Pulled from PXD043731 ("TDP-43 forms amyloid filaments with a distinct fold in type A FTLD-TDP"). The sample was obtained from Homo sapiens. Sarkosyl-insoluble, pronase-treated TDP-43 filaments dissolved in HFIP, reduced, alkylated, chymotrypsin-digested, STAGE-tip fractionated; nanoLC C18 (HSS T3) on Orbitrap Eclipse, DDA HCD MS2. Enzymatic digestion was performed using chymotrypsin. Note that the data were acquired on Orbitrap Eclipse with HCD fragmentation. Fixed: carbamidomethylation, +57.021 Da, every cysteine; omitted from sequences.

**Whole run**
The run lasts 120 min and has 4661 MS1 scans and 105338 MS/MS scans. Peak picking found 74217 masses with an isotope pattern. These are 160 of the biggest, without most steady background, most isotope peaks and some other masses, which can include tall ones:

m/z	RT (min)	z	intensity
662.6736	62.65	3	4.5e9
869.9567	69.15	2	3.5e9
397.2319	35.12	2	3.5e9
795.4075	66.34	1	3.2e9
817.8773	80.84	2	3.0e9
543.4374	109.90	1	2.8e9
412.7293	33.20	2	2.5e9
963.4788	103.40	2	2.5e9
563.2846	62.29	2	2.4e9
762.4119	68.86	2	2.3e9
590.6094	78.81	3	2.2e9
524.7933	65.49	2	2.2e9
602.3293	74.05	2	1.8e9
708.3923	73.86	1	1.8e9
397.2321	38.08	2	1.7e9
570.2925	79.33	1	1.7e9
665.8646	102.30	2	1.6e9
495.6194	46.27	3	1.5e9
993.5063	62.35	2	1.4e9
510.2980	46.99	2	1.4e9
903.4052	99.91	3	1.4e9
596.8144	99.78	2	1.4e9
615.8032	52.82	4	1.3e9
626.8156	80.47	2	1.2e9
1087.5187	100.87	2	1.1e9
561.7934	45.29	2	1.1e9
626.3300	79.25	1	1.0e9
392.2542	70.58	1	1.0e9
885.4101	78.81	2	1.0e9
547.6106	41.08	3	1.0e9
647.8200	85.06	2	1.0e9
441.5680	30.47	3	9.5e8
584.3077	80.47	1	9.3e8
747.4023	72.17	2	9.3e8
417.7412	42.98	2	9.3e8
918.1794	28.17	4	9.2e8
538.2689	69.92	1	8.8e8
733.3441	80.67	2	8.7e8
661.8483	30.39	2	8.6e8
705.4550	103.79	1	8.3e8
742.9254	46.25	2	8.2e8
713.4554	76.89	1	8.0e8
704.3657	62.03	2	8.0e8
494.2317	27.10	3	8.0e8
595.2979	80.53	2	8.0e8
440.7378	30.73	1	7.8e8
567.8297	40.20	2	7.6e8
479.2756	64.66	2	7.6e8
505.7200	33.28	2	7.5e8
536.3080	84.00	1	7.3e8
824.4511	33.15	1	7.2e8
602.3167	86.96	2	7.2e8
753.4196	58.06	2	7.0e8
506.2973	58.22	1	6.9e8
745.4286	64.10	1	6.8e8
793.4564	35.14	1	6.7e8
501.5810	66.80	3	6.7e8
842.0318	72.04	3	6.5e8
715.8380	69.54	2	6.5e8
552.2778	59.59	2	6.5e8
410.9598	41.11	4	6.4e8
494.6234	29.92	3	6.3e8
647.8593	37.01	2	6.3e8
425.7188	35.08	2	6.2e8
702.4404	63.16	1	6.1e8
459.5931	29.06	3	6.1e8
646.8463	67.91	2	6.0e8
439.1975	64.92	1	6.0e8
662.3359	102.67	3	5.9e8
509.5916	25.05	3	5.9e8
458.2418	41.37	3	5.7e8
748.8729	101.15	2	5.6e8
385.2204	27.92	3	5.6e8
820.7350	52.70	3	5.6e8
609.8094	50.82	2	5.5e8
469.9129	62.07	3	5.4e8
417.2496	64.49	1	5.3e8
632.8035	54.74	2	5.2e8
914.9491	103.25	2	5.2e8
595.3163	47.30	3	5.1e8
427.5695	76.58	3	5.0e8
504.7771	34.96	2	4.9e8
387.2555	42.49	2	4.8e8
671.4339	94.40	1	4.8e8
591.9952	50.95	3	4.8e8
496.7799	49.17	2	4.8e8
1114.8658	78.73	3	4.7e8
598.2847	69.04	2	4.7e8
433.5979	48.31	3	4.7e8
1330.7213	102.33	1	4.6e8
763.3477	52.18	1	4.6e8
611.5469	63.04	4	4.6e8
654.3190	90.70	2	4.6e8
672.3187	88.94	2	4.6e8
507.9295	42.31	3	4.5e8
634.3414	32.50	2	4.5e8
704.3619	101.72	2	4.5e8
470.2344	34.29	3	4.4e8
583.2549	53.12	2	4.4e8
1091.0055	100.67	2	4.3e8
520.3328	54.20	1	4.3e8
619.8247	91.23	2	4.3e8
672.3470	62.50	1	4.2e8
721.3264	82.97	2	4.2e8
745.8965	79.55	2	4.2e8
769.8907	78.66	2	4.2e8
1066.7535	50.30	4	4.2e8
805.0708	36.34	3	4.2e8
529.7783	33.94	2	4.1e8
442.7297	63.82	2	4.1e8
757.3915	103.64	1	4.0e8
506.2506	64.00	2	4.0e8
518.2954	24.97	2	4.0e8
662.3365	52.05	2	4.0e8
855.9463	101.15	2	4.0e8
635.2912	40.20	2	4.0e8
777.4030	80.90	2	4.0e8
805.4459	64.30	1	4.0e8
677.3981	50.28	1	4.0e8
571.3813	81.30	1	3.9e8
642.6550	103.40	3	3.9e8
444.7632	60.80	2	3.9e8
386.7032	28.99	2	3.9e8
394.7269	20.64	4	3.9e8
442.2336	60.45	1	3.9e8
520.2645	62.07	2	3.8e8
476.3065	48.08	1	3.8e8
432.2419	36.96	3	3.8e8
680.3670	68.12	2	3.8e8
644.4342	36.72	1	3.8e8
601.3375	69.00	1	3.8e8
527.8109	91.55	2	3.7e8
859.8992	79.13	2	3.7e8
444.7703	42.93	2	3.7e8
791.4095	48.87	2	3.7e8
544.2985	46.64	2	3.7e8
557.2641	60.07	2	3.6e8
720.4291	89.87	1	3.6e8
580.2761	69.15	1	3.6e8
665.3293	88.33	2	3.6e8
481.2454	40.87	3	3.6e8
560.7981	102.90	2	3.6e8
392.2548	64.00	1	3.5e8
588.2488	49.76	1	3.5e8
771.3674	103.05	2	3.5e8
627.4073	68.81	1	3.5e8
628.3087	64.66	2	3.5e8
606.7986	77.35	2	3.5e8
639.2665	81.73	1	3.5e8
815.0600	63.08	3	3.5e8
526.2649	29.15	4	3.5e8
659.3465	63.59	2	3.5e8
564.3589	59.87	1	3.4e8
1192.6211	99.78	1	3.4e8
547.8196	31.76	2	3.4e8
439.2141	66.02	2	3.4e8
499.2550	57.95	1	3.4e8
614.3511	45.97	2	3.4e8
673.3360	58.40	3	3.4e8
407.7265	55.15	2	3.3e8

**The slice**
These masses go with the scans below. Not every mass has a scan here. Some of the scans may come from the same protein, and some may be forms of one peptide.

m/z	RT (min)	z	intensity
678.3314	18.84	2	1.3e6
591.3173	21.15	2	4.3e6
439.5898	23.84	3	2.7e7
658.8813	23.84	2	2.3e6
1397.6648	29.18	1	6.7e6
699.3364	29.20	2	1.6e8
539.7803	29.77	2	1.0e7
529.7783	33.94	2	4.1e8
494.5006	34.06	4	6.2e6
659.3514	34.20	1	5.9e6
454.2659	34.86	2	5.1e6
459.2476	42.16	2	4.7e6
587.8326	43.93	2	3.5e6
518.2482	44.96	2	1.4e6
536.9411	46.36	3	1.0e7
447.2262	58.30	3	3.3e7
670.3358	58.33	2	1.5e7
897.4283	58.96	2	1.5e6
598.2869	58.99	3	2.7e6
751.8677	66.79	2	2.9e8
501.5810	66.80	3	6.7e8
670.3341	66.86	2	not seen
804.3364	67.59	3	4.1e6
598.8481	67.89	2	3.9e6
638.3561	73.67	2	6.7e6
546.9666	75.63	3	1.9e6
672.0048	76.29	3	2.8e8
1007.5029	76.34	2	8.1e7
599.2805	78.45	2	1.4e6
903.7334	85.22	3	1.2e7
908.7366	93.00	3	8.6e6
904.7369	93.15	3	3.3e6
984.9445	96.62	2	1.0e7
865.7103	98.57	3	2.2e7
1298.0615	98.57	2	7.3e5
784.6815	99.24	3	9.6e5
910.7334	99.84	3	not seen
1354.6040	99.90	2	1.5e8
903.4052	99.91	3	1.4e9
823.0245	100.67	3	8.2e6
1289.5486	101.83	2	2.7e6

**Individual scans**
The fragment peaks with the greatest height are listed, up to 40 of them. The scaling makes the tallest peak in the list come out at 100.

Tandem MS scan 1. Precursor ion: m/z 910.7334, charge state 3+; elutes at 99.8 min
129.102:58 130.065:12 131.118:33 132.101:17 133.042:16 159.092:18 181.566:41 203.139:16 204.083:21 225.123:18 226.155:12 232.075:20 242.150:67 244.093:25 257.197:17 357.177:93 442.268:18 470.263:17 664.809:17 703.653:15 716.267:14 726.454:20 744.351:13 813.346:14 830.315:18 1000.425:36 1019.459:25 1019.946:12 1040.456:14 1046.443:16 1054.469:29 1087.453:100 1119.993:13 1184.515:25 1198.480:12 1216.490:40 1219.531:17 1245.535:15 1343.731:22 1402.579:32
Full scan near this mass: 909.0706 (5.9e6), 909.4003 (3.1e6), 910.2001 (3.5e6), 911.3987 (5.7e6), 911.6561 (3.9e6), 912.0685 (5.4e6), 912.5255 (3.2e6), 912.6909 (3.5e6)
ID: unidentified

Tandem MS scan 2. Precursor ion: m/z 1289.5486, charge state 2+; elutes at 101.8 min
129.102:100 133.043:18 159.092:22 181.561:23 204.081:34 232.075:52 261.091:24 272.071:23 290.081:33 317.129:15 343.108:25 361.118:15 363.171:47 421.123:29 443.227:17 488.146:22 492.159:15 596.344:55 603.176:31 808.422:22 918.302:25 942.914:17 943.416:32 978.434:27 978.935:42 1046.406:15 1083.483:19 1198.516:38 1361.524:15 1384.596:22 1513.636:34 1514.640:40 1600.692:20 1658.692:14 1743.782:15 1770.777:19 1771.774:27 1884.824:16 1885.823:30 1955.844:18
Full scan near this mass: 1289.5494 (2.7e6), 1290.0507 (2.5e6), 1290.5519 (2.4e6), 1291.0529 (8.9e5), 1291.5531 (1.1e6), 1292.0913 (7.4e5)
ID: [-17.0265]-QDIKKPDCDDWESGLNAMECAL, probability 0.99
Source protein: Ferritin heavy chain (FTH1, P02794)
Fragment ions: 133.043 (imm(C(cam))) | 159.092 (imm(W)) | 317.129 (NAM internal) | 343.108 (ECA-H2O internal) | 361.118 (ECA internal) | 363.171 (y3+) | 421.123 (MEC internal) | 488.146 (PDCD internal) | 492.159 (AMEC internal) | 596.344 (b5+) | 603.176 (PDCDD internal) | 808.422 (b7+) | 942.914 (b16++) | 943.416 (b16++ isotope) | 978.434 (y9+) | 1083.483 (b9+) | 1198.516 (b10+) | 1384.596 (b11+) | 1513.636 (b12+) | 1514.640 (b12+ isotope) | 1770.777 (b15+) | 1771.774 (b15+ isotope) | 1884.824 (b16+) | 1885.823 (b16+ isotope) | 1955.844 (b17+)

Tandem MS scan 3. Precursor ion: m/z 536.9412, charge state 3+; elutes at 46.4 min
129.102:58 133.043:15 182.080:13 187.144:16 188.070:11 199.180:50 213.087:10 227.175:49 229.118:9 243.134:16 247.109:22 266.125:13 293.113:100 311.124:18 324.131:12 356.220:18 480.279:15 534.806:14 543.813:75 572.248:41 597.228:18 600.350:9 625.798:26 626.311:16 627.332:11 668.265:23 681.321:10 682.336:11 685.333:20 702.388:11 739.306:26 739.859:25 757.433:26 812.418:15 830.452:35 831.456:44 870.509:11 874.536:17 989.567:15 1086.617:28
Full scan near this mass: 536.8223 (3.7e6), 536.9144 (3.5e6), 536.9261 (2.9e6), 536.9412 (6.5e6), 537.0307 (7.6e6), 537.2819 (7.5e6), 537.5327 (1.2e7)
ID: HQDSEAAINRQINL, probability 0.99
Source protein: Ferritin heavy chain (FTH1, P02794)
Fragment ions: 229.118 (y2-NH3+) | 266.125 (b2+) | 597.228 (b5+) | 625.798 (b11++) | 668.265 (b6+) | 682.336 (b12++) | 739.306 (b7+) | 757.433 (y6+) | 870.509 (y7+)

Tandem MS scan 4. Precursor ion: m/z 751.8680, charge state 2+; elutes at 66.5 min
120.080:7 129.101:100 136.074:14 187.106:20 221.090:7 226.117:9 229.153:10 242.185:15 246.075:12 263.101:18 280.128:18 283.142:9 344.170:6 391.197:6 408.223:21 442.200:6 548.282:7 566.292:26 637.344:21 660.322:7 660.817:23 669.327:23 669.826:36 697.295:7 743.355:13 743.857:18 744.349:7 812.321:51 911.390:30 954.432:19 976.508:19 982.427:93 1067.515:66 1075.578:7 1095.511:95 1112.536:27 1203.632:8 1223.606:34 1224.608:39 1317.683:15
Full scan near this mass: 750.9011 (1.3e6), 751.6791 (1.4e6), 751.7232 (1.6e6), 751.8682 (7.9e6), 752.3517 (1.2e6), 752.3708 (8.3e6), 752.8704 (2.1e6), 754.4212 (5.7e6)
ID: YFDRDDVALKNF, probability 0.99
Source protein: Ferritin heavy chain (FTH1, P02794)
Fragment ions: 120.080 (imm(F)) | 136.074 (imm(Y)) | 242.185 (LK internal) | 263.101 (y2-NH3+) | 280.128 (y2+) | 283.142 (a2+) | 391.197 (y3-NH3+) | 408.223 (y3+) | 660.322 (b11-H2O++) | 660.817 (b11-NH3++) | 669.327 (b11++) | 669.826 (b11++ isotope) | 697.295 (b5+) | 743.355 (precursor-NH3++) | 743.857 (precursor-NH3++ isotope) | 812.321 (b6+) | 911.390 (b7+) | 954.432 (a8+) | 982.427 (b8+) | 1067.515 (a9+) | 1095.511 (b9+) | 1223.606 (b10+) | 1224.608 (b10+ isotope)

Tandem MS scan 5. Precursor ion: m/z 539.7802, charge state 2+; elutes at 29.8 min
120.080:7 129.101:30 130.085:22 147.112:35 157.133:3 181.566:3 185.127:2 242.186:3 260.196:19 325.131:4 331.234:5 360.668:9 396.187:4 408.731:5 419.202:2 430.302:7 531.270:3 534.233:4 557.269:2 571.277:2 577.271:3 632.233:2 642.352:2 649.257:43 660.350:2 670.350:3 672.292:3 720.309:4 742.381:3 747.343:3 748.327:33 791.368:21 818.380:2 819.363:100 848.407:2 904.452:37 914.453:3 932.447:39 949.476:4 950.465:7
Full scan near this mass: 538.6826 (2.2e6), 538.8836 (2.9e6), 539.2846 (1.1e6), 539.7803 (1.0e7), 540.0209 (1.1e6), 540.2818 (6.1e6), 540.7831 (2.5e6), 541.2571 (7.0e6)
ID: FDRDDVALK, probability 0.99
Source protein: Ferritin heavy chain (FTH1, P02794)
Fragment ions: 120.080 (imm(F)) | 129.101 (y1-H2O+) | 130.085 (y1-NH3+) | 147.112 (y1+) | 157.133 (AL-CO internal) | 185.127 (AL internal) | 242.186 (y2-H2O+) | 260.196 (y2+) | 325.131 (b5++) | 331.234 (y3+) | 408.731 (y7++) | 419.202 (b3+) | 430.302 (y4+) | 531.270 (precursor-NH3++) | 534.233 (b4+) | 632.233 (b5-NH3+) | 642.352 (y6-H2O+) | 649.257 (b5+) | 660.350 (y6+) | 748.327 (b6+) | 791.368 (a7+) | 819.363 (b7+) | 904.452 (a8+) | 932.447 (b8+)

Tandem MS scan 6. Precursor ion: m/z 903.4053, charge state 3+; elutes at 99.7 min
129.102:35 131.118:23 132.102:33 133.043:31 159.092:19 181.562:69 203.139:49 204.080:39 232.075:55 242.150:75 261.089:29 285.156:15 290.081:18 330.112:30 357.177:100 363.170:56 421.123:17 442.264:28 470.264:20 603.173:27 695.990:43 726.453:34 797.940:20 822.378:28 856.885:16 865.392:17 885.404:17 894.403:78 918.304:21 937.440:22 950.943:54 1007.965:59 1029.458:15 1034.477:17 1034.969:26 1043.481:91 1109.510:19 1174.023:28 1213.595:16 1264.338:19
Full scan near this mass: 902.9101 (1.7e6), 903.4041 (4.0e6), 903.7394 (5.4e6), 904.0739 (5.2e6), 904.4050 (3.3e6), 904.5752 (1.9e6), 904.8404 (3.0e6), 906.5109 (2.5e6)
Against scan 2, the neutral mass is about 130.11 Da heavier. The peaks in common include that scan's y3+. Moved by the same mass, divided by the ion's charge: that scan's b5+ to 726.453 (b6+ here), b9+ to 1213.595 (b10+ here), b16++ to 1007.965 (b17++ here).
ID: LQDIKKPDCDDWESGLNAMECAL, probability 0.99
Source protein: Ferritin heavy chain (FTH1, P02794)
Fragment ions: 132.102 (y1+) | 133.043 (imm(C(cam))) | 159.092 (imm(W)) | 203.139 (y2+) | 204.080 (CA-CO internal) | 232.075 (CA internal) | 242.150 (b2+) | 261.089 (ME internal) | 285.156 (GLN internal) | 290.081 (EC internal) | 357.177 (b3+) | 363.170 (y3+) | 421.123 (MEC internal) | 442.264 (a4+) | 470.264 (b4+) | 603.173 (PDCDD internal) | 726.453 (b6+) | 822.378 (b13++) | 856.885 (b14-H2O++) | 885.404 (b15-H2O++) | 894.403 (b15++) | 950.943 (b16++) | 1007.965 (b17++) | 1034.477 (b18-H2O++) | 1034.969 (b18-NH3++) | 1043.481 (b18++) | 1213.595 (b10+)

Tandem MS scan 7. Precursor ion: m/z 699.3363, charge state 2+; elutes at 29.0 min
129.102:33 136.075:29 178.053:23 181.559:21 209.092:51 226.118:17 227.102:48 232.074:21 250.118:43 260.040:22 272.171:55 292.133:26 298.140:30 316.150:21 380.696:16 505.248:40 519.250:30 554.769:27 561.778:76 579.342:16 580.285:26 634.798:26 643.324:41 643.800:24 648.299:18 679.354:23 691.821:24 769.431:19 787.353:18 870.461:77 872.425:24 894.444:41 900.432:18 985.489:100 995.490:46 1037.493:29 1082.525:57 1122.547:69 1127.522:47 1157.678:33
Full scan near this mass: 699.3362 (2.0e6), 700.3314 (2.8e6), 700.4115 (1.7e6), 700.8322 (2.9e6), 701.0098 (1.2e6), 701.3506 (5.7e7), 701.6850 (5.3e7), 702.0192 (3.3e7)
ID: [+42.0106]-TTASTSQVRQNY, probability 0.90
Source protein: Ferritin heavy chain (FTH1, P02794)
Fragment ions: 136.075 (imm(Y)) | 227.102 (b2-H2O+) | 298.140 (b3-H2O+) | 316.150 (b3+) | 580.285 (y4+) | 679.354 (y5+) | 894.444 (y7+) | 995.490 (y8+) | 1082.525 (y9+)

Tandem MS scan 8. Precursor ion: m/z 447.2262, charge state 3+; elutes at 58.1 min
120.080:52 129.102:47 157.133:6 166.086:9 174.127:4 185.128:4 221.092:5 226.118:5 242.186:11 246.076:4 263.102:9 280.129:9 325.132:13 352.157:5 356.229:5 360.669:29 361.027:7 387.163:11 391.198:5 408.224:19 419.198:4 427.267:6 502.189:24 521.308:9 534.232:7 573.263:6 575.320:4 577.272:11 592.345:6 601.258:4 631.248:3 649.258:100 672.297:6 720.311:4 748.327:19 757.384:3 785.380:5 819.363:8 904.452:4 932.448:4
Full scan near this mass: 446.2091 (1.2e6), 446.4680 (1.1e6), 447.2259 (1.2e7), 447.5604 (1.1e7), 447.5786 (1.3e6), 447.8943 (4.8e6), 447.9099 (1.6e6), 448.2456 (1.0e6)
Compared with scan 4, this peptide measures about 163.06 Da lighter. Recurring here: that scan's y2+ and y3+. Moved by the same mass: scan 4's b5+ to 534.232 (b4+ here), b6+ to 649.258 (b5+ here), b7+ to 748.327 (b6+ here), b8+ to 819.363 (b7+ here), b9+ to 932.448 (b8+ here).
ID: FDRDDVALKNF, probability 0.99
Source protein: Ferritin heavy chain (FTH1, P02794)
Fragment ions: 120.080 (imm(F)) | 157.133 (AL-CO internal) | 166.086 (y1+) | 185.128 (AL internal) | 242.186 (LK internal) | 263.102 (b2+) | 280.129 (y2+) | 325.132 (b5++) | 356.229 (LKN internal) | 387.163 (DRD internal) | 391.198 (y3-NH3+) | 408.224 (y3+) | 427.267 (ALKN internal) | 502.189 (DRDD internal) | 521.308 (y4+) | 534.232 (b4+) | 575.320 (y5-NH3+) | 592.345 (y5+) | 631.248 (b5-H2O+) | 649.258 (b5+) | 748.327 (b6+) | 819.363 (b7+) | 904.452 (a8+) | 932.448 (b8+)

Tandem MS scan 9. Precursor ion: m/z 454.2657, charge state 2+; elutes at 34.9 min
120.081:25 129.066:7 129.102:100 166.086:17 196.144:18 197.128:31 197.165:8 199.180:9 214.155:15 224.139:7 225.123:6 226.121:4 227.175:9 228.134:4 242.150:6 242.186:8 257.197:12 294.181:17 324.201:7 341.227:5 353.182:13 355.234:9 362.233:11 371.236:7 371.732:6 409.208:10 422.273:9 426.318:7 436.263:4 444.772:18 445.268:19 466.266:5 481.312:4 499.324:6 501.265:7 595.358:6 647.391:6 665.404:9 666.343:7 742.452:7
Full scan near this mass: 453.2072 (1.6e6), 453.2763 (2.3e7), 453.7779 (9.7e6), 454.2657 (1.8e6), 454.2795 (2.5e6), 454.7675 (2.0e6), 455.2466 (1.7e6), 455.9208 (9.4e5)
ID: KISGIKDF, probability 0.85
Source protein: Eukaryotic translation initiation factor 3 subunit B (EIF3B, P55884)
Fragment ions: 120.081 (imm(F)) | 166.086 (y1+) | 242.186 (b2+) | 409.208 (y3+) | 481.312 (b5-H2O+) | 499.324 (b5+) | 666.343 (y6+) | 742.452 (b7+)

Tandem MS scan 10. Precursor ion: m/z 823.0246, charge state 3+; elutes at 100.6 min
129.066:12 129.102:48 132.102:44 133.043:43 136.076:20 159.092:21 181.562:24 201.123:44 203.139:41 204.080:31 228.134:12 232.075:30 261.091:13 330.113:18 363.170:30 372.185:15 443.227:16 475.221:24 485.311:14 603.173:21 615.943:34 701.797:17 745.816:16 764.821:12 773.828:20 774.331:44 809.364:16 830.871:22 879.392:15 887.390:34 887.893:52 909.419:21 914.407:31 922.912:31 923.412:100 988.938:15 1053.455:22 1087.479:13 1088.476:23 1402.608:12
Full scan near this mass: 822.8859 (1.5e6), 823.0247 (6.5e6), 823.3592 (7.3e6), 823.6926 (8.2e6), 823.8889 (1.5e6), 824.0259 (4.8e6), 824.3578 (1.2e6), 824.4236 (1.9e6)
Compared with scan 6, the neutral mass is about 241.14 Da lighter. The peaks in common include that scan's y1+, y2+ and y3+. Shifted by that mass, divided by the ion's charge: that scan's b6+ to 485.311 (b4+ here), b13++ to 701.797 (b11++ here), b15++ to 773.828 (b13++ here), b17++ to 887.390 (b15++ here), b18++ to 922.912 (b16++ here).
ID: DIKKPDCDDWESGLNAMECAL, probability 0.90
Source protein: Ferritin heavy chain (FTH1, P02794)
Fragment ions: 132.102 (y1+) | 133.043 (imm(C(cam))) | 159.092 (imm(W)) | 201.123 (a2+) | 203.139 (y2+) | 363.170 (y3+) | 372.185 (SGLN internal) | 485.311 (b4+) | 603.173 (PDCDD internal) | 701.797 (b11++) | 764.821 (b13-H2O++) | 773.828 (b13++) | 887.390 (b15++) | 887.893 (b15++ isotope) | 914.407 (b16-NH3++) | 922.912 (b16++) | 1087.479 (b9+) | 1402.608 (b11+)

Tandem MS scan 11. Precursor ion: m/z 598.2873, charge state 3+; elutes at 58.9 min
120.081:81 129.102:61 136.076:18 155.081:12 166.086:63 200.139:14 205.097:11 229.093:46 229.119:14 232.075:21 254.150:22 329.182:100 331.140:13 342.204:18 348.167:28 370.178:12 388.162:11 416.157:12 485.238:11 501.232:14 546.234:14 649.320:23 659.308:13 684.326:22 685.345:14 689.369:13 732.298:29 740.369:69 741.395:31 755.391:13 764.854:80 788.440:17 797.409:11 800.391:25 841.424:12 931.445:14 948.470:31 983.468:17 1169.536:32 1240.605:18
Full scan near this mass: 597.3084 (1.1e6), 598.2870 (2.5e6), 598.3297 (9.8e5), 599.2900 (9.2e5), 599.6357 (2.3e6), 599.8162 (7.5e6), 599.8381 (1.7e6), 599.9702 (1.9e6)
ID: ACKGEGEICVRGPNVF, probability 0.99
Source protein: Long-chain-fatty-acid--CoA ligase 6 (ACSL6, Q9UKU0)
Fragment ions: 120.081 (imm(F)) | 166.086 (y1+) | 232.075 (b2+) | 546.234 (b5+) | 659.308 (b12++) | 689.369 (y6+) | 732.298 (b7+) | 764.854 (b14++) | 788.440 (y7+) | 931.445 (y8-NH3+) | 948.470 (y8+)

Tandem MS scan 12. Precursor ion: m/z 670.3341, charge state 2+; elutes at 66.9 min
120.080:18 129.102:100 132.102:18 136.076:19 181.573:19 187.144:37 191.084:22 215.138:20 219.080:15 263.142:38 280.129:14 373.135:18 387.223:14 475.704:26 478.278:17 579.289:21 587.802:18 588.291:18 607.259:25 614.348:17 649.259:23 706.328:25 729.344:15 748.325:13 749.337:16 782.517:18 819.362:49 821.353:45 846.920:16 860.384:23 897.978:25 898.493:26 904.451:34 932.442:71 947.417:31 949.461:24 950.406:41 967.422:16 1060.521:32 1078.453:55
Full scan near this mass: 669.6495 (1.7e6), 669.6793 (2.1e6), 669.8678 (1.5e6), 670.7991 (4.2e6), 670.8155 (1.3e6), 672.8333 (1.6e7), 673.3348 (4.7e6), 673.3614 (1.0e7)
The same neutral mass as scan 8, in a different charge state, but 9 min later. Recurring here: that scan's b5+, b6+, b7+, b8+ and y2+.
ID: FDRDDVALKNF, probability 0.99
Source protein: Ferritin heavy chain (FTH1, P02794)
Fragment ions: 120.080 (imm(F)) | 280.129 (y2+) | 579.289 (b10-NH3++) | 587.802 (b10++) | 588.291 (y10-NH3++) | 649.259 (b5+) | 748.325 (b6+) | 819.362 (b7+) | 904.451 (y8-NH3+) | 932.442 (b8+) | 1060.521 (b9+)

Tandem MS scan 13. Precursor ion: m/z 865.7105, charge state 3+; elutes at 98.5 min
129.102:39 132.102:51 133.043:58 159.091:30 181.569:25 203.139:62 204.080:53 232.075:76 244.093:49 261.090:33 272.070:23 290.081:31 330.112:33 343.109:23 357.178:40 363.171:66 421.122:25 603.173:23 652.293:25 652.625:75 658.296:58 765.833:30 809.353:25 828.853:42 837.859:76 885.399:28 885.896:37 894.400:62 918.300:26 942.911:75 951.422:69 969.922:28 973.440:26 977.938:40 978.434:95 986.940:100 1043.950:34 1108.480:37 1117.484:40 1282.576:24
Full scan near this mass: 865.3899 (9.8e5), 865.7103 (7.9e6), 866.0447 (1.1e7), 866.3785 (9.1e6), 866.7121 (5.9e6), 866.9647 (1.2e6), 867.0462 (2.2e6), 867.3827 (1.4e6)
Against scan 2, the neutral mass is about 17.03 Da heavier. Recurring here: that scan's y3+ and y9+. Moved by the same mass, divided by the ion's charge: scan 2's b16++ to 951.422.
ID: QDIKKPDCDDWESGLNAMECAL, probability 0.99
Source protein: Ferritin heavy chain (FTH1, P02794)
Fragment ions: 132.102 (y1+) | 133.043 (imm(C(cam))) | 159.091 (imm(W)) | 203.139 (y2+) | 204.080 (CA-CO internal) | 232.075 (CA internal) | 244.093 (b2+) | 261.090 (ME internal) | 272.070 (EC-H2O internal) | 290.081 (EC internal) | 357.178 (b3+) | 363.171 (y3+) | 421.122 (MEC internal) | 603.173 (PDCDD internal) | 765.833 (b12++) | 809.353 (b13++) | 828.853 (b14-H2O++) | 837.859 (b14++) | 885.399 (b15-H2O++) | 885.896 (b15-H2O++ isotope) | 894.400 (b15++) | 942.911 (b16-NH3++) | 951.422 (b16++) | 977.938 (b17-H2O++) | 978.434 (y9+) | 986.940 (b17++) | 1043.950 (b18-NH3++)

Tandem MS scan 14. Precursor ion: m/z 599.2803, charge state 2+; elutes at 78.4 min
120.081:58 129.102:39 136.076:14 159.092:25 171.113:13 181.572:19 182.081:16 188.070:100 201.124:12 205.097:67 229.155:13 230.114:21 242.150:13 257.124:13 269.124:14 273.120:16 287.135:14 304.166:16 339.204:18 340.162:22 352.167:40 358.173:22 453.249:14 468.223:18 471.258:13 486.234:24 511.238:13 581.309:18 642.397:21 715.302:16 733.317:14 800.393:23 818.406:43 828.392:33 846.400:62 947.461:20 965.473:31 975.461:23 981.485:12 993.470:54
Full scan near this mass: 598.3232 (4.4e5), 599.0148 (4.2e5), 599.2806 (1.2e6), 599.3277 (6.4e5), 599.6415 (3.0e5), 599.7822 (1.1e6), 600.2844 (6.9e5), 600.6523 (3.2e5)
ID: ESGDRTSIFW, probability 0.99
Source protein: Eukaryotic translation initiation factor 3 subunit B (EIF3B, P55884)
Fragment ions: 120.081 (imm(F)) | 159.092 (imm(W)) | 201.124 (SI internal) | 205.097 (y1+) | 273.120 (b5++) | 352.167 (y2+) | 715.302 (b7-H2O+) | 733.317 (b7+) | 818.406 (a8+) | 828.392 (b8-H2O+) | 846.400 (b8+) | 965.473 (a9+) | 975.461 (b9-H2O+) | 981.485 (y8+) | 993.470 (b9+)

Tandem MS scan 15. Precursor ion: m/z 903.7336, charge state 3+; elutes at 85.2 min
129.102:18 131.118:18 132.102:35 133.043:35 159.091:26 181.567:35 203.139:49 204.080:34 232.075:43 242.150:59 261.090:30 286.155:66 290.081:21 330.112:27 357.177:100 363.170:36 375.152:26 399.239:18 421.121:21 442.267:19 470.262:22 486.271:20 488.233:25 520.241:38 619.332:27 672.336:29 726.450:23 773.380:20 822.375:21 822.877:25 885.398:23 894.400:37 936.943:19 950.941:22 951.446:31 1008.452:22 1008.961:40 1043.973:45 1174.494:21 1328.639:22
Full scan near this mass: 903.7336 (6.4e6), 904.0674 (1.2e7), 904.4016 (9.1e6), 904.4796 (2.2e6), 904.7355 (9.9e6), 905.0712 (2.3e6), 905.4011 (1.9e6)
Compared with scan 6, this peptide measures about 0.98 Da heavier. Recurring here: scan 6's b4+, b6+, b13++, b15++, b16++, y1+, y2+ and y3+. Shifted by that mass, divided by the ion's charge: scan 6's b17++ to 1008.452, b18++ to 1043.973.
ID: LQDIKKPDCDDWESGLN[+0.9840]AMECAL, probability 0.98
Source protein: Ferritin heavy chain (FTH1, P02794)
Fragment ions: 132.102 (y1+) | 133.043 (imm(C(cam))) | 159.091 (imm(W)) | 203.139 (y2+) | 204.080 (CA-CO internal) | 232.075 (CA internal) | 242.150 (b2+) | 261.090 (ME internal) | 290.081 (EC internal) | 357.177 (b3+) | 363.170 (y3+) | 421.121 (MEC internal) | 442.267 (a4+) | 470.262 (b4+) | 726.450 (b6+) | 822.375 (b13++) | 822.877 (b13++ isotope) | 885.398 (b15-H2O++) | 894.400 (b15++) | 950.941 (b16++) | 951.446 (b16++ isotope) | 1008.452 (b17++) | 1008.961 (b17++ isotope) | 1043.973 (b18++)

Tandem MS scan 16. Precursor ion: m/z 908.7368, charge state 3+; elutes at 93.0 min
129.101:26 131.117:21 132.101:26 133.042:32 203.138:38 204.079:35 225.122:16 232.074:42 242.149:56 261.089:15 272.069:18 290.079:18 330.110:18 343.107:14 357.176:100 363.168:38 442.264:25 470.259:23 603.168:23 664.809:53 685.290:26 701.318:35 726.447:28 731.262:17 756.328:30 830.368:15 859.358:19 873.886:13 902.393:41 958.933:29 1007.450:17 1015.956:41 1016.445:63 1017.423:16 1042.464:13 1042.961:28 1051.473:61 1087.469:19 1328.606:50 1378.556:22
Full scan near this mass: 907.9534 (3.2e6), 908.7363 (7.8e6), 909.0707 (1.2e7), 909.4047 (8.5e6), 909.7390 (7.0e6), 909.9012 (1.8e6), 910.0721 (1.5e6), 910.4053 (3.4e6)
Relative to scan 6, this peptide measures about 15.99 Da heavier. The peaks in common include that scan's b2+, b3+, b4+, b6+, y1+, y2+ and y3+. Moved by the same mass, divided by the ion's charge: scan 6's b13++ to 830.368, b15++ to 902.393, b16++ to 958.933, b17++ to 1015.956, b18++ to 1051.473.
ID: LQDIKKPDCDDW[+15.9949]ESGLNAMECAL, probability 0.99
Source protein: Ferritin heavy chain (FTH1, P02794)
Fragment ions: 132.101 (y1+) | 133.042 (imm(C(cam))) | 203.138 (y2+) | 204.079 (CA-CO internal) | 225.122 (b2-NH3+) | 232.074 (CA internal) | 242.149 (b2+) | 261.089 (ME internal) | 272.069 (EC-H2O internal) | 290.079 (EC internal) | 357.176 (b3+) | 363.168 (y3+) | 442.264 (a4+) | 470.259 (b4+) | 603.168 (PDCDD internal) | 664.809 (b11++) | 726.447 (b6+) | 830.368 (b13++) | 873.886 (b14++) | 902.393 (b15++) | 958.933 (b16++) | 1007.450 (b17-NH3++) | 1015.956 (b17++) | 1042.464 (b18-H2O++) | 1042.961 (b18-NH3++) | 1051.473 (b18++) | 1328.606 (b11+)

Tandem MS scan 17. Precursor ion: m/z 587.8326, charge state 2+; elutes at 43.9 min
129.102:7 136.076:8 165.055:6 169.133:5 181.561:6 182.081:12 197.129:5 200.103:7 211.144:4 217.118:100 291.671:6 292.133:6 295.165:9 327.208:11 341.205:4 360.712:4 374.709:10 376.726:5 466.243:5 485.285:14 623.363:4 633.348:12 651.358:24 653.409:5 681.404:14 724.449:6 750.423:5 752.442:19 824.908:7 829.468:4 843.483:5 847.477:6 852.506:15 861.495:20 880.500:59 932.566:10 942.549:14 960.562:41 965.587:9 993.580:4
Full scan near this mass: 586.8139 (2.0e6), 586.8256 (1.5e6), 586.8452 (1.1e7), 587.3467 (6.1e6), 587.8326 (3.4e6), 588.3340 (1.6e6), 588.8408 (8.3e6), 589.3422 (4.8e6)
ID: IRSQPVAQIY, probability 0.99
Source protein: Long-chain-fatty-acid--CoA ligase 6 (ACSL6, Q9UKU0)
Fragment ions: 136.076 (imm(Y)) | 182.081 (y1+) | 291.671 (b5++) | 295.165 (y2+) | 341.205 (b6++) | 376.726 (b7++) | 485.285 (b4+) | 653.409 (a6+) | 681.404 (b6+) | 724.449 (a7+) | 752.442 (b7+) | 852.506 (a8+) | 880.500 (b8+) | 965.587 (a9+) | 993.580 (b9+)

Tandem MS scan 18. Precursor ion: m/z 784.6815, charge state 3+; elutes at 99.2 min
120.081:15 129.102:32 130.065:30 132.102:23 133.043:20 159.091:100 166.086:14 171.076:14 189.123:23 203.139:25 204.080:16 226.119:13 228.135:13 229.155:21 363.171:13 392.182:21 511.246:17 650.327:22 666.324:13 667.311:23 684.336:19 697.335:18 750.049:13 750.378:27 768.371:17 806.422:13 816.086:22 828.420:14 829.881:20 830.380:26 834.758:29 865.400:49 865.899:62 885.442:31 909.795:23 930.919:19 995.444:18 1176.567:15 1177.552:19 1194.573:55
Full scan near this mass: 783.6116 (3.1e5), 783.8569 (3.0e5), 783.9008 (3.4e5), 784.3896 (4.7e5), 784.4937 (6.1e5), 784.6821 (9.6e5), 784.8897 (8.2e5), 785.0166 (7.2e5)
Against scan 10, this peptide measures about 115.03 Da lighter. Recurring here: that scan's y1+, y2+ and y3+. Moved by the same mass, divided by the ion's charge: that scan's b15++ to 829.881 (b14++ here), b16++ to 865.400 (b15++ here).
ID: IKKPDCDDWESGLNAMECAL, probability 0.90
Source protein: Ferritin heavy chain (FTH1, P02794)
Fragment ions: 132.102 (y1+) | 133.043 (imm(C(cam))) | 159.091 (imm(W)) | 203.139 (y2+) | 363.171 (y3+) | 829.881 (b14++) | 830.380 (b14++ isotope) | 865.400 (b15++) | 865.899 (b15++ isotope) | 930.919 (b16++) | 995.444 (b17++)

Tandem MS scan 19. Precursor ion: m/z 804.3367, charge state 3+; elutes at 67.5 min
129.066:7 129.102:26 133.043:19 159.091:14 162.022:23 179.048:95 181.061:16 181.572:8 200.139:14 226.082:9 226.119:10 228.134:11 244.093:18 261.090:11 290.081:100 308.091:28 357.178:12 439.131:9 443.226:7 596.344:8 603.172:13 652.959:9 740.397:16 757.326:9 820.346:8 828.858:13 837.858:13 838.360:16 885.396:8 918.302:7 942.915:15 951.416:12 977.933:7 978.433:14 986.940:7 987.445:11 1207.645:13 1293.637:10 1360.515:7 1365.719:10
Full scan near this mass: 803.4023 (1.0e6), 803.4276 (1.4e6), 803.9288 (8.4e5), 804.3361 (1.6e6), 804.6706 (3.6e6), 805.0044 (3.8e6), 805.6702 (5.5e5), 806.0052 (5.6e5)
Against scan 13, the neutral mass is about 184.12 Da lighter. Shared peaks include that scan's b2+, b3+, b14++, b16++ and b17++. Moved by the same mass: scan 13's y3+ to 179.048 (y1+ here).
ID: QDIKKPDCDDWESGLNAMEC, probability 0.90
Source protein: Ferritin heavy chain (FTH1, P02794)
Fragment ions: 133.043 (imm(C(cam))) | 159.091 (imm(W)) | 179.048 (y1+) | 200.139 (LN-CO internal) | 226.082 (b2-H2O+) | 228.134 (LN internal) | 244.093 (b2+) | 261.090 (ME internal) | 290.081 (y2-H2O+) | 308.091 (y2+) | 357.178 (b3+) | 439.131 (y3+) | 596.344 (b5-NH3+) | 603.172 (PDCDD internal) | 757.326 (b12-NH3++) | 828.858 (b14-H2O++) | 837.858 (b14++) | 838.360 (b14++ isotope) | 885.396 (b15-H2O++) | 942.915 (b16-NH3++) | 951.416 (b16++) | 977.933 (b17-H2O++) | 978.433 (b17-NH3++) | 986.940 (b17++) | 987.445 (b17++ isotope)

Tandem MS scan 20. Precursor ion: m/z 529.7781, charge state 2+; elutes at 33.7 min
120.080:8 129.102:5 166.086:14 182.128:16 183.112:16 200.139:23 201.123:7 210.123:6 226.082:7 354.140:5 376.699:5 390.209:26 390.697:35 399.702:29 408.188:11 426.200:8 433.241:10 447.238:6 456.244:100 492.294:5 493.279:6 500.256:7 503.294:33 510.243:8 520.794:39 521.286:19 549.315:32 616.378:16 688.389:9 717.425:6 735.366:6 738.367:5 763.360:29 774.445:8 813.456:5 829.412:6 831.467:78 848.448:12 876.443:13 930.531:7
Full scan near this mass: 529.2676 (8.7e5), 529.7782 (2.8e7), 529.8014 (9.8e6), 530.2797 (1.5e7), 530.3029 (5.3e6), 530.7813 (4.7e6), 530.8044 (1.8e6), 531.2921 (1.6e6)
ID: [-17.0265]-QNQRGGRIF, probability 0.99
Source protein: Ferritin heavy chain (FTH1, P02794)
Fragment ions: 120.080 (imm(F)) | 166.086 (y1+) | 226.082 (b2+) | 354.140 (b3+) | 390.697 (b7++) | 447.238 (b8++) | 492.294 (y4+) | 510.243 (b4+) | 549.315 (y5+) | 688.389 (y6-NH3+) | 763.360 (b7-NH3+) | 876.443 (b8-NH3+)

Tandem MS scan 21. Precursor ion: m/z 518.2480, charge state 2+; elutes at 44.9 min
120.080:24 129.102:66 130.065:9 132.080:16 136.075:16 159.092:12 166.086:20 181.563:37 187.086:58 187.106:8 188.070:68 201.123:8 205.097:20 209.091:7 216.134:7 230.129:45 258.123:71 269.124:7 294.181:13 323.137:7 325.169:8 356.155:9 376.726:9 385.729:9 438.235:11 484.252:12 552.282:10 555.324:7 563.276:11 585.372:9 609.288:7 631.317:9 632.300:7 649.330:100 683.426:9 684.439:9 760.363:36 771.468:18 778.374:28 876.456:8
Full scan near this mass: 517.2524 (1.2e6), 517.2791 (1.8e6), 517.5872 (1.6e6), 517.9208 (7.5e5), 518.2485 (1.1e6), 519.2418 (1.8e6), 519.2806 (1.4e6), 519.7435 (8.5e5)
ID: AWEPNGSKF, probability 0.99
Source protein: Eukaryotic translation initiation factor 3 subunit B (EIF3B, P55884)
Fragment ions: 120.080 (imm(F)) | 159.092 (imm(W)) | 166.086 (y1+) | 216.134 (SK internal) | 230.129 (a2+) | 258.123 (b2+) | 269.124 (PNG internal) | 294.181 (y2+) | 325.169 (y6++) | 356.155 (PNGS internal) | 438.235 (y4+) | 484.252 (PNGSK internal) | 552.282 (y5+) | 631.317 (y6-H2O+) | 632.300 (y6-NH3+) | 649.330 (y6+) | 760.363 (y7-H2O+) | 778.374 (y7+)

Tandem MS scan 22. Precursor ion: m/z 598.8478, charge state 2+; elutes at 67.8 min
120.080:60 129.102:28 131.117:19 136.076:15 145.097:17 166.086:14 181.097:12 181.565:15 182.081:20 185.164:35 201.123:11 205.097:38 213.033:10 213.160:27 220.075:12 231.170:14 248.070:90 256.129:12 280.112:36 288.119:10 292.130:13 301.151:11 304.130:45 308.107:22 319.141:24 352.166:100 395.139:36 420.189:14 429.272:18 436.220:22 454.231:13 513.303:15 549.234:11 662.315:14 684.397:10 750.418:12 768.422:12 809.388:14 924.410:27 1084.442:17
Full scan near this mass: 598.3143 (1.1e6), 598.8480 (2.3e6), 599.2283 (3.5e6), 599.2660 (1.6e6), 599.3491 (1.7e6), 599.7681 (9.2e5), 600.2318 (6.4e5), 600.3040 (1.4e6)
ID: IVTGAAPASPTVL, probability 0.90
Source protein: Long-chain-fatty-acid--CoA ligase 6 (ACSL6, Q9UKU0)
Fragment ions: 185.164 (a2+) | 213.160 (b2+) | 231.170 (y2+) | 429.272 (y4+) | 513.303 (b6+) | 684.397 (y7+) | 750.418 (b9-H2O+) | 768.422 (b9+)

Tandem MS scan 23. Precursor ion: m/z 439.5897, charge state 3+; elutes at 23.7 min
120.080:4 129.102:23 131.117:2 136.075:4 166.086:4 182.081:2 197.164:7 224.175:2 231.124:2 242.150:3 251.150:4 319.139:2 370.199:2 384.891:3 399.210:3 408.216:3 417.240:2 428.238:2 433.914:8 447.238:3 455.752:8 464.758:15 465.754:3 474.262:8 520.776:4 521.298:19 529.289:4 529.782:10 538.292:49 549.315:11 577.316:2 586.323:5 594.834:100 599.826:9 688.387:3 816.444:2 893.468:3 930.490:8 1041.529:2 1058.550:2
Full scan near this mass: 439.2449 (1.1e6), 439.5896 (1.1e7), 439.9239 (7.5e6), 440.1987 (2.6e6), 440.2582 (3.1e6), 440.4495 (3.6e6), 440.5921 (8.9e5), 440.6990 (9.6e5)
ID: KLQNQRGGRIF, probability 0.99
Source protein: Ferritin heavy chain (FTH1, P02794)
Fragment ions: 120.080 (imm(F)) | 166.086 (y1+) | 224.175 (b2-H2O+) | 242.150 (LQ internal) | 399.210 (NQR internal) | 417.240 (y7++) | 433.914 (precursor-NH3+++) | 465.754 (y8-NH3++) | 474.262 (y8++) | 529.782 (y9-NH3++) | 538.292 (y9++) | 549.315 (y5+) | 586.323 (y10-NH3++) | 594.834 (y10++) | 688.387 (y6-NH3+) | 816.444 (y7-NH3+) | 930.490 (y8-NH3+) | 1058.550 (y9-NH3+)

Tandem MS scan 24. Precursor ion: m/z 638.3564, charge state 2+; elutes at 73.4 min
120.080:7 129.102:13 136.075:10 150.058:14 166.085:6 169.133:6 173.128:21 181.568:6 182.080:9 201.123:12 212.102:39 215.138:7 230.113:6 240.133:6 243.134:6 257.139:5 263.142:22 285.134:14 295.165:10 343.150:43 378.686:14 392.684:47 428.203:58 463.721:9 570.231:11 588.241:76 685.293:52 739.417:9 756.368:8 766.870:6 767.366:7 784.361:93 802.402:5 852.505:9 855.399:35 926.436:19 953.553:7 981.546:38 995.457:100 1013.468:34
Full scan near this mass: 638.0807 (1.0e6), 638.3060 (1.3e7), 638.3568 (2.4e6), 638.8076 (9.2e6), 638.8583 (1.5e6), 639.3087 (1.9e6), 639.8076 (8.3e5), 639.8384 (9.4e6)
ID: INRQINLELY, probability 0.70
Source protein: Ferritin heavy chain (FTH1, P02794) (or a close relative), if the peptide is right
Fragment ions: 136.075 (imm(Y)) | 182.080 (y1+) | 295.165 (y2+) | 739.417 (b6+) | 852.505 (b7+) | 953.553 (a8+) | 981.546 (b8+)

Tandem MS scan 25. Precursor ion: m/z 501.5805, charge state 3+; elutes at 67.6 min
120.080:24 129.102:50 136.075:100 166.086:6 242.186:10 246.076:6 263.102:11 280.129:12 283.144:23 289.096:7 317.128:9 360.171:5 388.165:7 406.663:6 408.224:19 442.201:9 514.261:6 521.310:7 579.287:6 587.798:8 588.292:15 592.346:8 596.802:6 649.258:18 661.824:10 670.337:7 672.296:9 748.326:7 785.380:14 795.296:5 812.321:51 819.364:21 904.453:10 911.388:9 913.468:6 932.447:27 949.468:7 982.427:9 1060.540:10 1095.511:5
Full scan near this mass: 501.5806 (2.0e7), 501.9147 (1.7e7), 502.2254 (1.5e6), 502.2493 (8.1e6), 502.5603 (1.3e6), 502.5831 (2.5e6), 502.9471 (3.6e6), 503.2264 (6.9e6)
The same neutral mass as scan 4, in a different charge state. Recurring here: that scan's b6+, b7+, b8+, b9+, y2+ and y3+.
ID: YFDRDDVALKNF, probability 0.99
Source protein: Ferritin heavy chain (FTH1, P02794)
Fragment ions: 120.080 (imm(F)) | 136.075 (imm(Y)) | 166.086 (y1+) | 242.186 (LK internal) | 263.102 (y2-NH3+) | 280.129 (y2+) | 283.144 (a2+) | 406.663 (b6++) | 408.224 (y3+) | 521.310 (y4+) | 587.798 (y10-H2O++) | 588.292 (y10-NH3++) | 592.346 (y5+) | 596.802 (y10++) | 661.824 (y11-NH3++) | 670.337 (y11++) | 795.296 (b6-NH3+) | 812.321 (b6+) | 911.388 (b7+) | 982.427 (b8+) | 1060.540 (y9-NH3+) | 1095.511 (b9+)

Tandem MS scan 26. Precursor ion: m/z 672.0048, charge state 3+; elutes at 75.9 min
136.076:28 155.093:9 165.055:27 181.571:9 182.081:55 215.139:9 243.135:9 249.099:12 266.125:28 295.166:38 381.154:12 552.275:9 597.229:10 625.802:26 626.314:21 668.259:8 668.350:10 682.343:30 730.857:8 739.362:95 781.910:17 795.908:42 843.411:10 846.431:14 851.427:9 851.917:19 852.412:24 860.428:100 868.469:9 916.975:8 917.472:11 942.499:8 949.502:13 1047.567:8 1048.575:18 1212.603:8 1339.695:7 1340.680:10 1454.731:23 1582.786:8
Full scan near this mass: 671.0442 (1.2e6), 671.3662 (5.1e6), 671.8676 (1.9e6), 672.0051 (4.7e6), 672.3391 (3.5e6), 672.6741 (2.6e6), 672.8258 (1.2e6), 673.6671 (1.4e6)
Against scan 3, this peptide measures about 405.19 Da heavier. Recurring here: scan 3's b2+, b5+, b6+, b11++ and b12++.
ID: HQDSEAAINRQINLELY, probability 0.99
Source protein: Ferritin heavy chain (FTH1, P02794)
Fragment ions: 136.076 (imm(Y)) | 182.081 (y1+) | 215.139 (LE-CO internal) | 243.135 (LE internal) | 249.099 (b2-NH3+) | 266.125 (b2+) | 295.166 (y2+) | 381.154 (b3+) | 597.229 (b5+) | 625.802 (b11++) | 668.259 (b6+) | 682.343 (b12++) | 730.857 (b13-NH3++) | 739.362 (b13++) | 795.908 (b14++) | 851.427 (b15-H2O++) | 851.917 (b15-NH3++) | 852.412 (b15-NH3++ isotope) | 860.428 (b15++) | 916.975 (b16++) | 917.472 (b16++ isotope) | 1048.575 (y8+)

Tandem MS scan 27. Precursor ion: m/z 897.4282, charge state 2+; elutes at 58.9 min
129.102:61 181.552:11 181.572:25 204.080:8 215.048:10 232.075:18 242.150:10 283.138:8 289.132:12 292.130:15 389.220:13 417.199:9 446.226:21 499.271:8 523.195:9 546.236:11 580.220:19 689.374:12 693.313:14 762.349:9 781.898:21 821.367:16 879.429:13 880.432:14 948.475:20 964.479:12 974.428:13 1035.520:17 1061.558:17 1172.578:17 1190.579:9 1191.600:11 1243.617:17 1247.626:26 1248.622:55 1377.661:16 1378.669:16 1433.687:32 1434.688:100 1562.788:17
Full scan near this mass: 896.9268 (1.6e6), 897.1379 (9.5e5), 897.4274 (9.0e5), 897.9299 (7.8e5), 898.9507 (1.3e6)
ID: ACKGEGEICVRGPNVF at M+1, probability 0.99
Source protein: Long-chain-fatty-acid--CoA ligase 6 (ACSL6, Q9UKU0)
Fragment ions: 204.080 (a2+) | 232.075 (b2+) | 546.236 (b5+) | 689.374 (y6+) | 948.475 (y8+) | 1061.558 (y9+) | 1247.626 (y11+) | 1248.622 (y11+ isotope) | 1433.687 (y13+) | 1434.688 (y13+ isotope)

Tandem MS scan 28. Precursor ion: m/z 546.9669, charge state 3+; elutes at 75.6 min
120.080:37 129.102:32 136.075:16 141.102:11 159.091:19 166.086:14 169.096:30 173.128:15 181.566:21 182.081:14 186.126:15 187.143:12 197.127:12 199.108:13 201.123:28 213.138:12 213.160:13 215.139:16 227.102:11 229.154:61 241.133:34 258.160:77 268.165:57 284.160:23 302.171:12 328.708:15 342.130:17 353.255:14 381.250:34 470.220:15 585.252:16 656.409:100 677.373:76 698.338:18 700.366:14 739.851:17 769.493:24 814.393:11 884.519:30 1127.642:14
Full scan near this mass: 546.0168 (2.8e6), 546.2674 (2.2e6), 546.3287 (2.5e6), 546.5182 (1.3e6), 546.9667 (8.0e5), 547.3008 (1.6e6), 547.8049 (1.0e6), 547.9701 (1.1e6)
ID: WVPEDKDIPARVTL, probability 0.90
Source protein: Eukaryotic translation initiation factor 3 subunit B (EIF3B, P55884)
Fragment ions: 159.091 (imm(W)) | 215.139 (y2-H2O+) | 258.160 (a2+) | 328.708 (y6++) | 342.130 (PED internal) | 585.252 (PEDKD internal) | 656.409 (y6+) | 677.373 (y12++) | 698.338 (PEDKDI internal) | 769.493 (y7+) | 884.519 (y8+) | 1127.642 (y10+)

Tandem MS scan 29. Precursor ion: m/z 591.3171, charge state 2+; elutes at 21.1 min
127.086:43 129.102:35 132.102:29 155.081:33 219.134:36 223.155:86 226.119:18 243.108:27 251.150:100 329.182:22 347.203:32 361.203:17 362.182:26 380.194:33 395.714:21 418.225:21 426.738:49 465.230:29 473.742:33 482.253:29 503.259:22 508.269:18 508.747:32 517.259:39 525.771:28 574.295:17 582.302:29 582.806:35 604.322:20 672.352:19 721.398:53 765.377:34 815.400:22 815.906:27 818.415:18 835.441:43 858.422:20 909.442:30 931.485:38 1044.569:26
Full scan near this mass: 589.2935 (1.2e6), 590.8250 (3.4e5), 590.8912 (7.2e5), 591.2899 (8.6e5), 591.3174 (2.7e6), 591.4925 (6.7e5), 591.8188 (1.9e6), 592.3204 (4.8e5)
ID: HLEKNVNQSL, probability 0.99
Source protein: Ferritin heavy chain (FTH1, P02794) (or a close relative)
Fragment ions: 132.102 (y1+) | 219.134 (y2+) | 223.155 (a2+) | 243.108 (NQ internal) | 251.150 (b2+) | 329.182 (y3-H2O+) | 361.203 (b6++) | 362.182 (b3-H2O+) | 380.194 (b3+) | 418.225 (b7++) | 473.742 (b8-NH3++) | 482.253 (b8++) | 517.259 (b9-NH3++) | 525.771 (b9++) | 582.806 (precursor-NH3++) | 604.322 (b5-H2O+) | 721.398 (b6+) | 818.415 (b7-NH3+) | 835.441 (b7+) | 931.485 (y8+) | 1044.569 (y9+)

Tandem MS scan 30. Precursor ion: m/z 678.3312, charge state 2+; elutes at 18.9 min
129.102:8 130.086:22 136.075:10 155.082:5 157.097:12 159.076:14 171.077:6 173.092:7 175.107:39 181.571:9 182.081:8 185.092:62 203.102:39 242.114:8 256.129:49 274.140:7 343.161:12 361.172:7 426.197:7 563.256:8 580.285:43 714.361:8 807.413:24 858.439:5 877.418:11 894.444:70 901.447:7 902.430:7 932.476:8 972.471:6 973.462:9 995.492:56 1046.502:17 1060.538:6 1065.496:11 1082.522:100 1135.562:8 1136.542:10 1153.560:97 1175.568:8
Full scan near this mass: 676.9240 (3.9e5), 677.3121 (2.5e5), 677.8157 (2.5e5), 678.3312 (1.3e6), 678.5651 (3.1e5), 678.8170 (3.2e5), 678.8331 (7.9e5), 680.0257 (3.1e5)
Compared with scan 7, this peptide measures about 42.01 Da lighter. Recurring here: scan 7's y4+, y7+, y8+ and y9+. Moved by the same mass: scan 7's b3+ to 274.140.
ID: TTASTSQVRQNY, probability 0.99
Source protein: Ferritin heavy chain (FTH1, P02794)
Fragment ions: 136.075 (imm(Y)) | 155.082 (TA-H2O internal) | 159.076 (AS internal) | 173.092 (TA internal) | 175.107 (a2+) | 182.081 (y1+) | 185.092 (b2-H2O+) | 203.102 (b2+) | 256.129 (b3-H2O+) | 274.140 (b3+) | 343.161 (b4-H2O+) | 361.172 (b4+) | 563.256 (y4-NH3+) | 580.285 (y4+) | 807.413 (y6+) | 877.418 (y7-NH3+) | 894.444 (y7+) | 932.476 (b9+) | 995.492 (y8+) | 1060.538 (b10+) | 1065.496 (y9-NH3+) | 1082.522 (y9+) | 1136.542 (y10-NH3+) | 1153.560 (y10+)

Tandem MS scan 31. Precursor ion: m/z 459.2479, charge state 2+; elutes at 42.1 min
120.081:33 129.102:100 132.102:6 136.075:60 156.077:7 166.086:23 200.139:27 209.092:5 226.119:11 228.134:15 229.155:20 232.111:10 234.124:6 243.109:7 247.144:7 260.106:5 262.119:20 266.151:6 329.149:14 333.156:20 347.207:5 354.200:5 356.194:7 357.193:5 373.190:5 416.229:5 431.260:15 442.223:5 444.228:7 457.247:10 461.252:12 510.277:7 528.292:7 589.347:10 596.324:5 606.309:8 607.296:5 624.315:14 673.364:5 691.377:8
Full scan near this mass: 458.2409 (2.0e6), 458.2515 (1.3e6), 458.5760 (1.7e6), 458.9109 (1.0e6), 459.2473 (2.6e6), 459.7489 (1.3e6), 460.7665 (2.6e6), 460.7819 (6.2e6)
ID: KNFAKYF, probability 0.99
Source protein: Ferritin heavy chain (FTH1, P02794)
Fragment ions: 120.081 (imm(F)) | 136.075 (imm(Y)) | 166.086 (y1+) | 226.119 (b2-NH3+) | 329.149 (y2+) | 333.156 (NFA internal) | 347.207 (FAK internal) | 373.190 (b3-NH3+) | 444.228 (b4-NH3+) | 457.247 (y3+) | 461.252 (b4+) | 528.292 (y4+) | 589.347 (b5+)

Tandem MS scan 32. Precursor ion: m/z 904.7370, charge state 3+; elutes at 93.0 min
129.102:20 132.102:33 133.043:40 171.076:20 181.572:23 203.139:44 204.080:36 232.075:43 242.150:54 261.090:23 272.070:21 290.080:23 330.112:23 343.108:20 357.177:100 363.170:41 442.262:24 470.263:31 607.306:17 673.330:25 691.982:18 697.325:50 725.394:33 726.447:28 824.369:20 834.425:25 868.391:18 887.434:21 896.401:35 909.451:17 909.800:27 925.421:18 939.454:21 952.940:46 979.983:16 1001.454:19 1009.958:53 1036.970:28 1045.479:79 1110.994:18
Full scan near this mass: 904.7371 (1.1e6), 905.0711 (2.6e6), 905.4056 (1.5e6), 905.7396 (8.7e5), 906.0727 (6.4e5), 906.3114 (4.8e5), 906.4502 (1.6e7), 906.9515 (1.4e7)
Relative to scan 6, this peptide measures about 4.00 Da heavier. The peaks in common include scan 6's b2+, b3+, b4+, b6+, y1+, y2+ and y3+. Moved by the same mass, divided by the ion's charge: that scan's b13++ to 824.369, b15++ to 896.401, b16++ to 952.940, b17++ to 1009.958, b18++ to 1045.479.
ID: LQDIKKPDCDDW[+3.9949]ESGLNAMECAL, probability 0.85
Source protein: Ferritin heavy chain (FTH1, P02794)
Fragment ions: 132.102 (y1+) | 133.043 (imm(C(cam))) | 203.139 (y2+) | 204.080 (CA-CO internal) | 232.075 (CA internal) | 242.150 (b2+) | 261.090 (ME internal) | 272.070 (EC-H2O internal) | 290.080 (EC internal) | 357.177 (b3+) | 363.170 (y3+) | 470.263 (b4+) | 607.306 (b10++) | 726.447 (b6+) | 824.369 (b13++) | 896.401 (b15++) | 952.940 (b16++) | 1001.454 (b17-NH3++) | 1009.958 (b17++) | 1036.970 (b18-NH3++) | 1045.479 (b18++) | 1110.994 (b19++)

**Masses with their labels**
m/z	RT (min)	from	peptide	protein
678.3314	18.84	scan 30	TTASTSQVRQNY	FTH1
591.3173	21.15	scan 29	HLEKNVNQSL	FTH1 (or a close relative)
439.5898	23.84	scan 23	KLQNQRGGRIF	FTH1
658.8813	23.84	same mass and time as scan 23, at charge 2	KLQNQRGGRIF	FTH1
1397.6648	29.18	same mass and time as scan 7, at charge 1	[+42.0106]-TTASTSQVRQNY	FTH1
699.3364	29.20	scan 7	[+42.0106]-TTASTSQVRQNY	FTH1
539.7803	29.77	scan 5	FDRDDVALK	FTH1
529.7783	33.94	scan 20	[-17.0265]-QNQRGGRIF	FTH1
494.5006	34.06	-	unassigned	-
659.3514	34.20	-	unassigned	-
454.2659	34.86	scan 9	KISGIKDF	EIF3B
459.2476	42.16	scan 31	KNFAKYF	FTH1
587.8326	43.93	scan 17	IRSQPVAQIY	ACSL6
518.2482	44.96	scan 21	AWEPNGSKF	EIF3B
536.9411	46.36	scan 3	HQDSEAAINRQINL	FTH1
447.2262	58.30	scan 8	FDRDDVALKNF	FTH1
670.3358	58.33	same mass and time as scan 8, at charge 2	FDRDDVALKNF	FTH1
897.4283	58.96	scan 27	ACKGEGEICVRGPNVF at M+1	ACSL6
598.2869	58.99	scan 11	ACKGEGEICVRGPNVF	ACSL6
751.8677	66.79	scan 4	YFDRDDVALKNF	FTH1
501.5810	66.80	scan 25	YFDRDDVALKNF	FTH1
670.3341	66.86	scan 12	FDRDDVALKNF	FTH1
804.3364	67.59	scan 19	QDIKKPDCDDWESGLNAMEC	FTH1
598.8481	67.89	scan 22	IVTGAAPASPTVL	ACSL6
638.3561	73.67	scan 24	INRQINLELY (uncertain)	FTH1 (or a close relative), if the peptide is right
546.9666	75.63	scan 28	WVPEDKDIPARVTL	EIF3B
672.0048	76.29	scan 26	HQDSEAAINRQINLELY	FTH1
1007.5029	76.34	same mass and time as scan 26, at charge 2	HQDSEAAINRQINLELY	FTH1
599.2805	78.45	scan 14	ESGDRTSIFW	EIF3B
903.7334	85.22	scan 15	LQDIKKPDCDDWESGLN[+0.9840]AMECAL	FTH1
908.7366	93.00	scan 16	LQDIKKPDCDDW[+15.9949]ESGLNAMECAL	FTH1
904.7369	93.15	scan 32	LQDIKKPDCDDW[+3.9949]ESGLNAMECAL	FTH1
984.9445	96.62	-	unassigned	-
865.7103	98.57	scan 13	QDIKKPDCDDWESGLNAMECAL	FTH1
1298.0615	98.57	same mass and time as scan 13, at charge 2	QDIKKPDCDDWESGLNAMECAL	FTH1
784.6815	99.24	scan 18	IKKPDCDDWESGLNAMECAL	FTH1
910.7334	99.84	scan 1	unassigned	-
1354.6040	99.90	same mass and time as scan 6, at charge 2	LQDIKKPDCDDWESGLNAMECAL	FTH1
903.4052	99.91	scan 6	LQDIKKPDCDDWESGLNAMECAL	FTH1
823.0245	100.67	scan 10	DIKKPDCDDWESGLNAMECAL	FTH1
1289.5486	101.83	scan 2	[-17.0265]-QDIKKPDCDDWESGLNAMECAL	FTH1

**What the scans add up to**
- Scans 2, 3, 4, 5, 6, 7, 8, 10, 12, 13, 15, 16, 18, 19, 20, 23, 25, 26, 29, 30, 31 and 32: 15 peptides of Ferritin heavy chain (FTH1, P02794). These scans cover residues 2-30, 41-56 and 72-115 of its 183 residues. 1 of the peptides could also come from a close relative. Scan 24 may belong here too.
- Scans 9, 14, 21 and 28: 4 peptides of Eukaryotic translation initiation factor 3 subunit B (EIF3B, P55884). These scans cover residues 311-320, 463-470, 482-495 and 569-577 of its 814 residues.
- Scans 11, 17, 22 and 27: 3 peptides of Long-chain-fatty-acid--CoA ligase 6 (ACSL6, Q9UKU0). These scans cover residues 431-443, 501-516 and 578-587 of its 697 residues.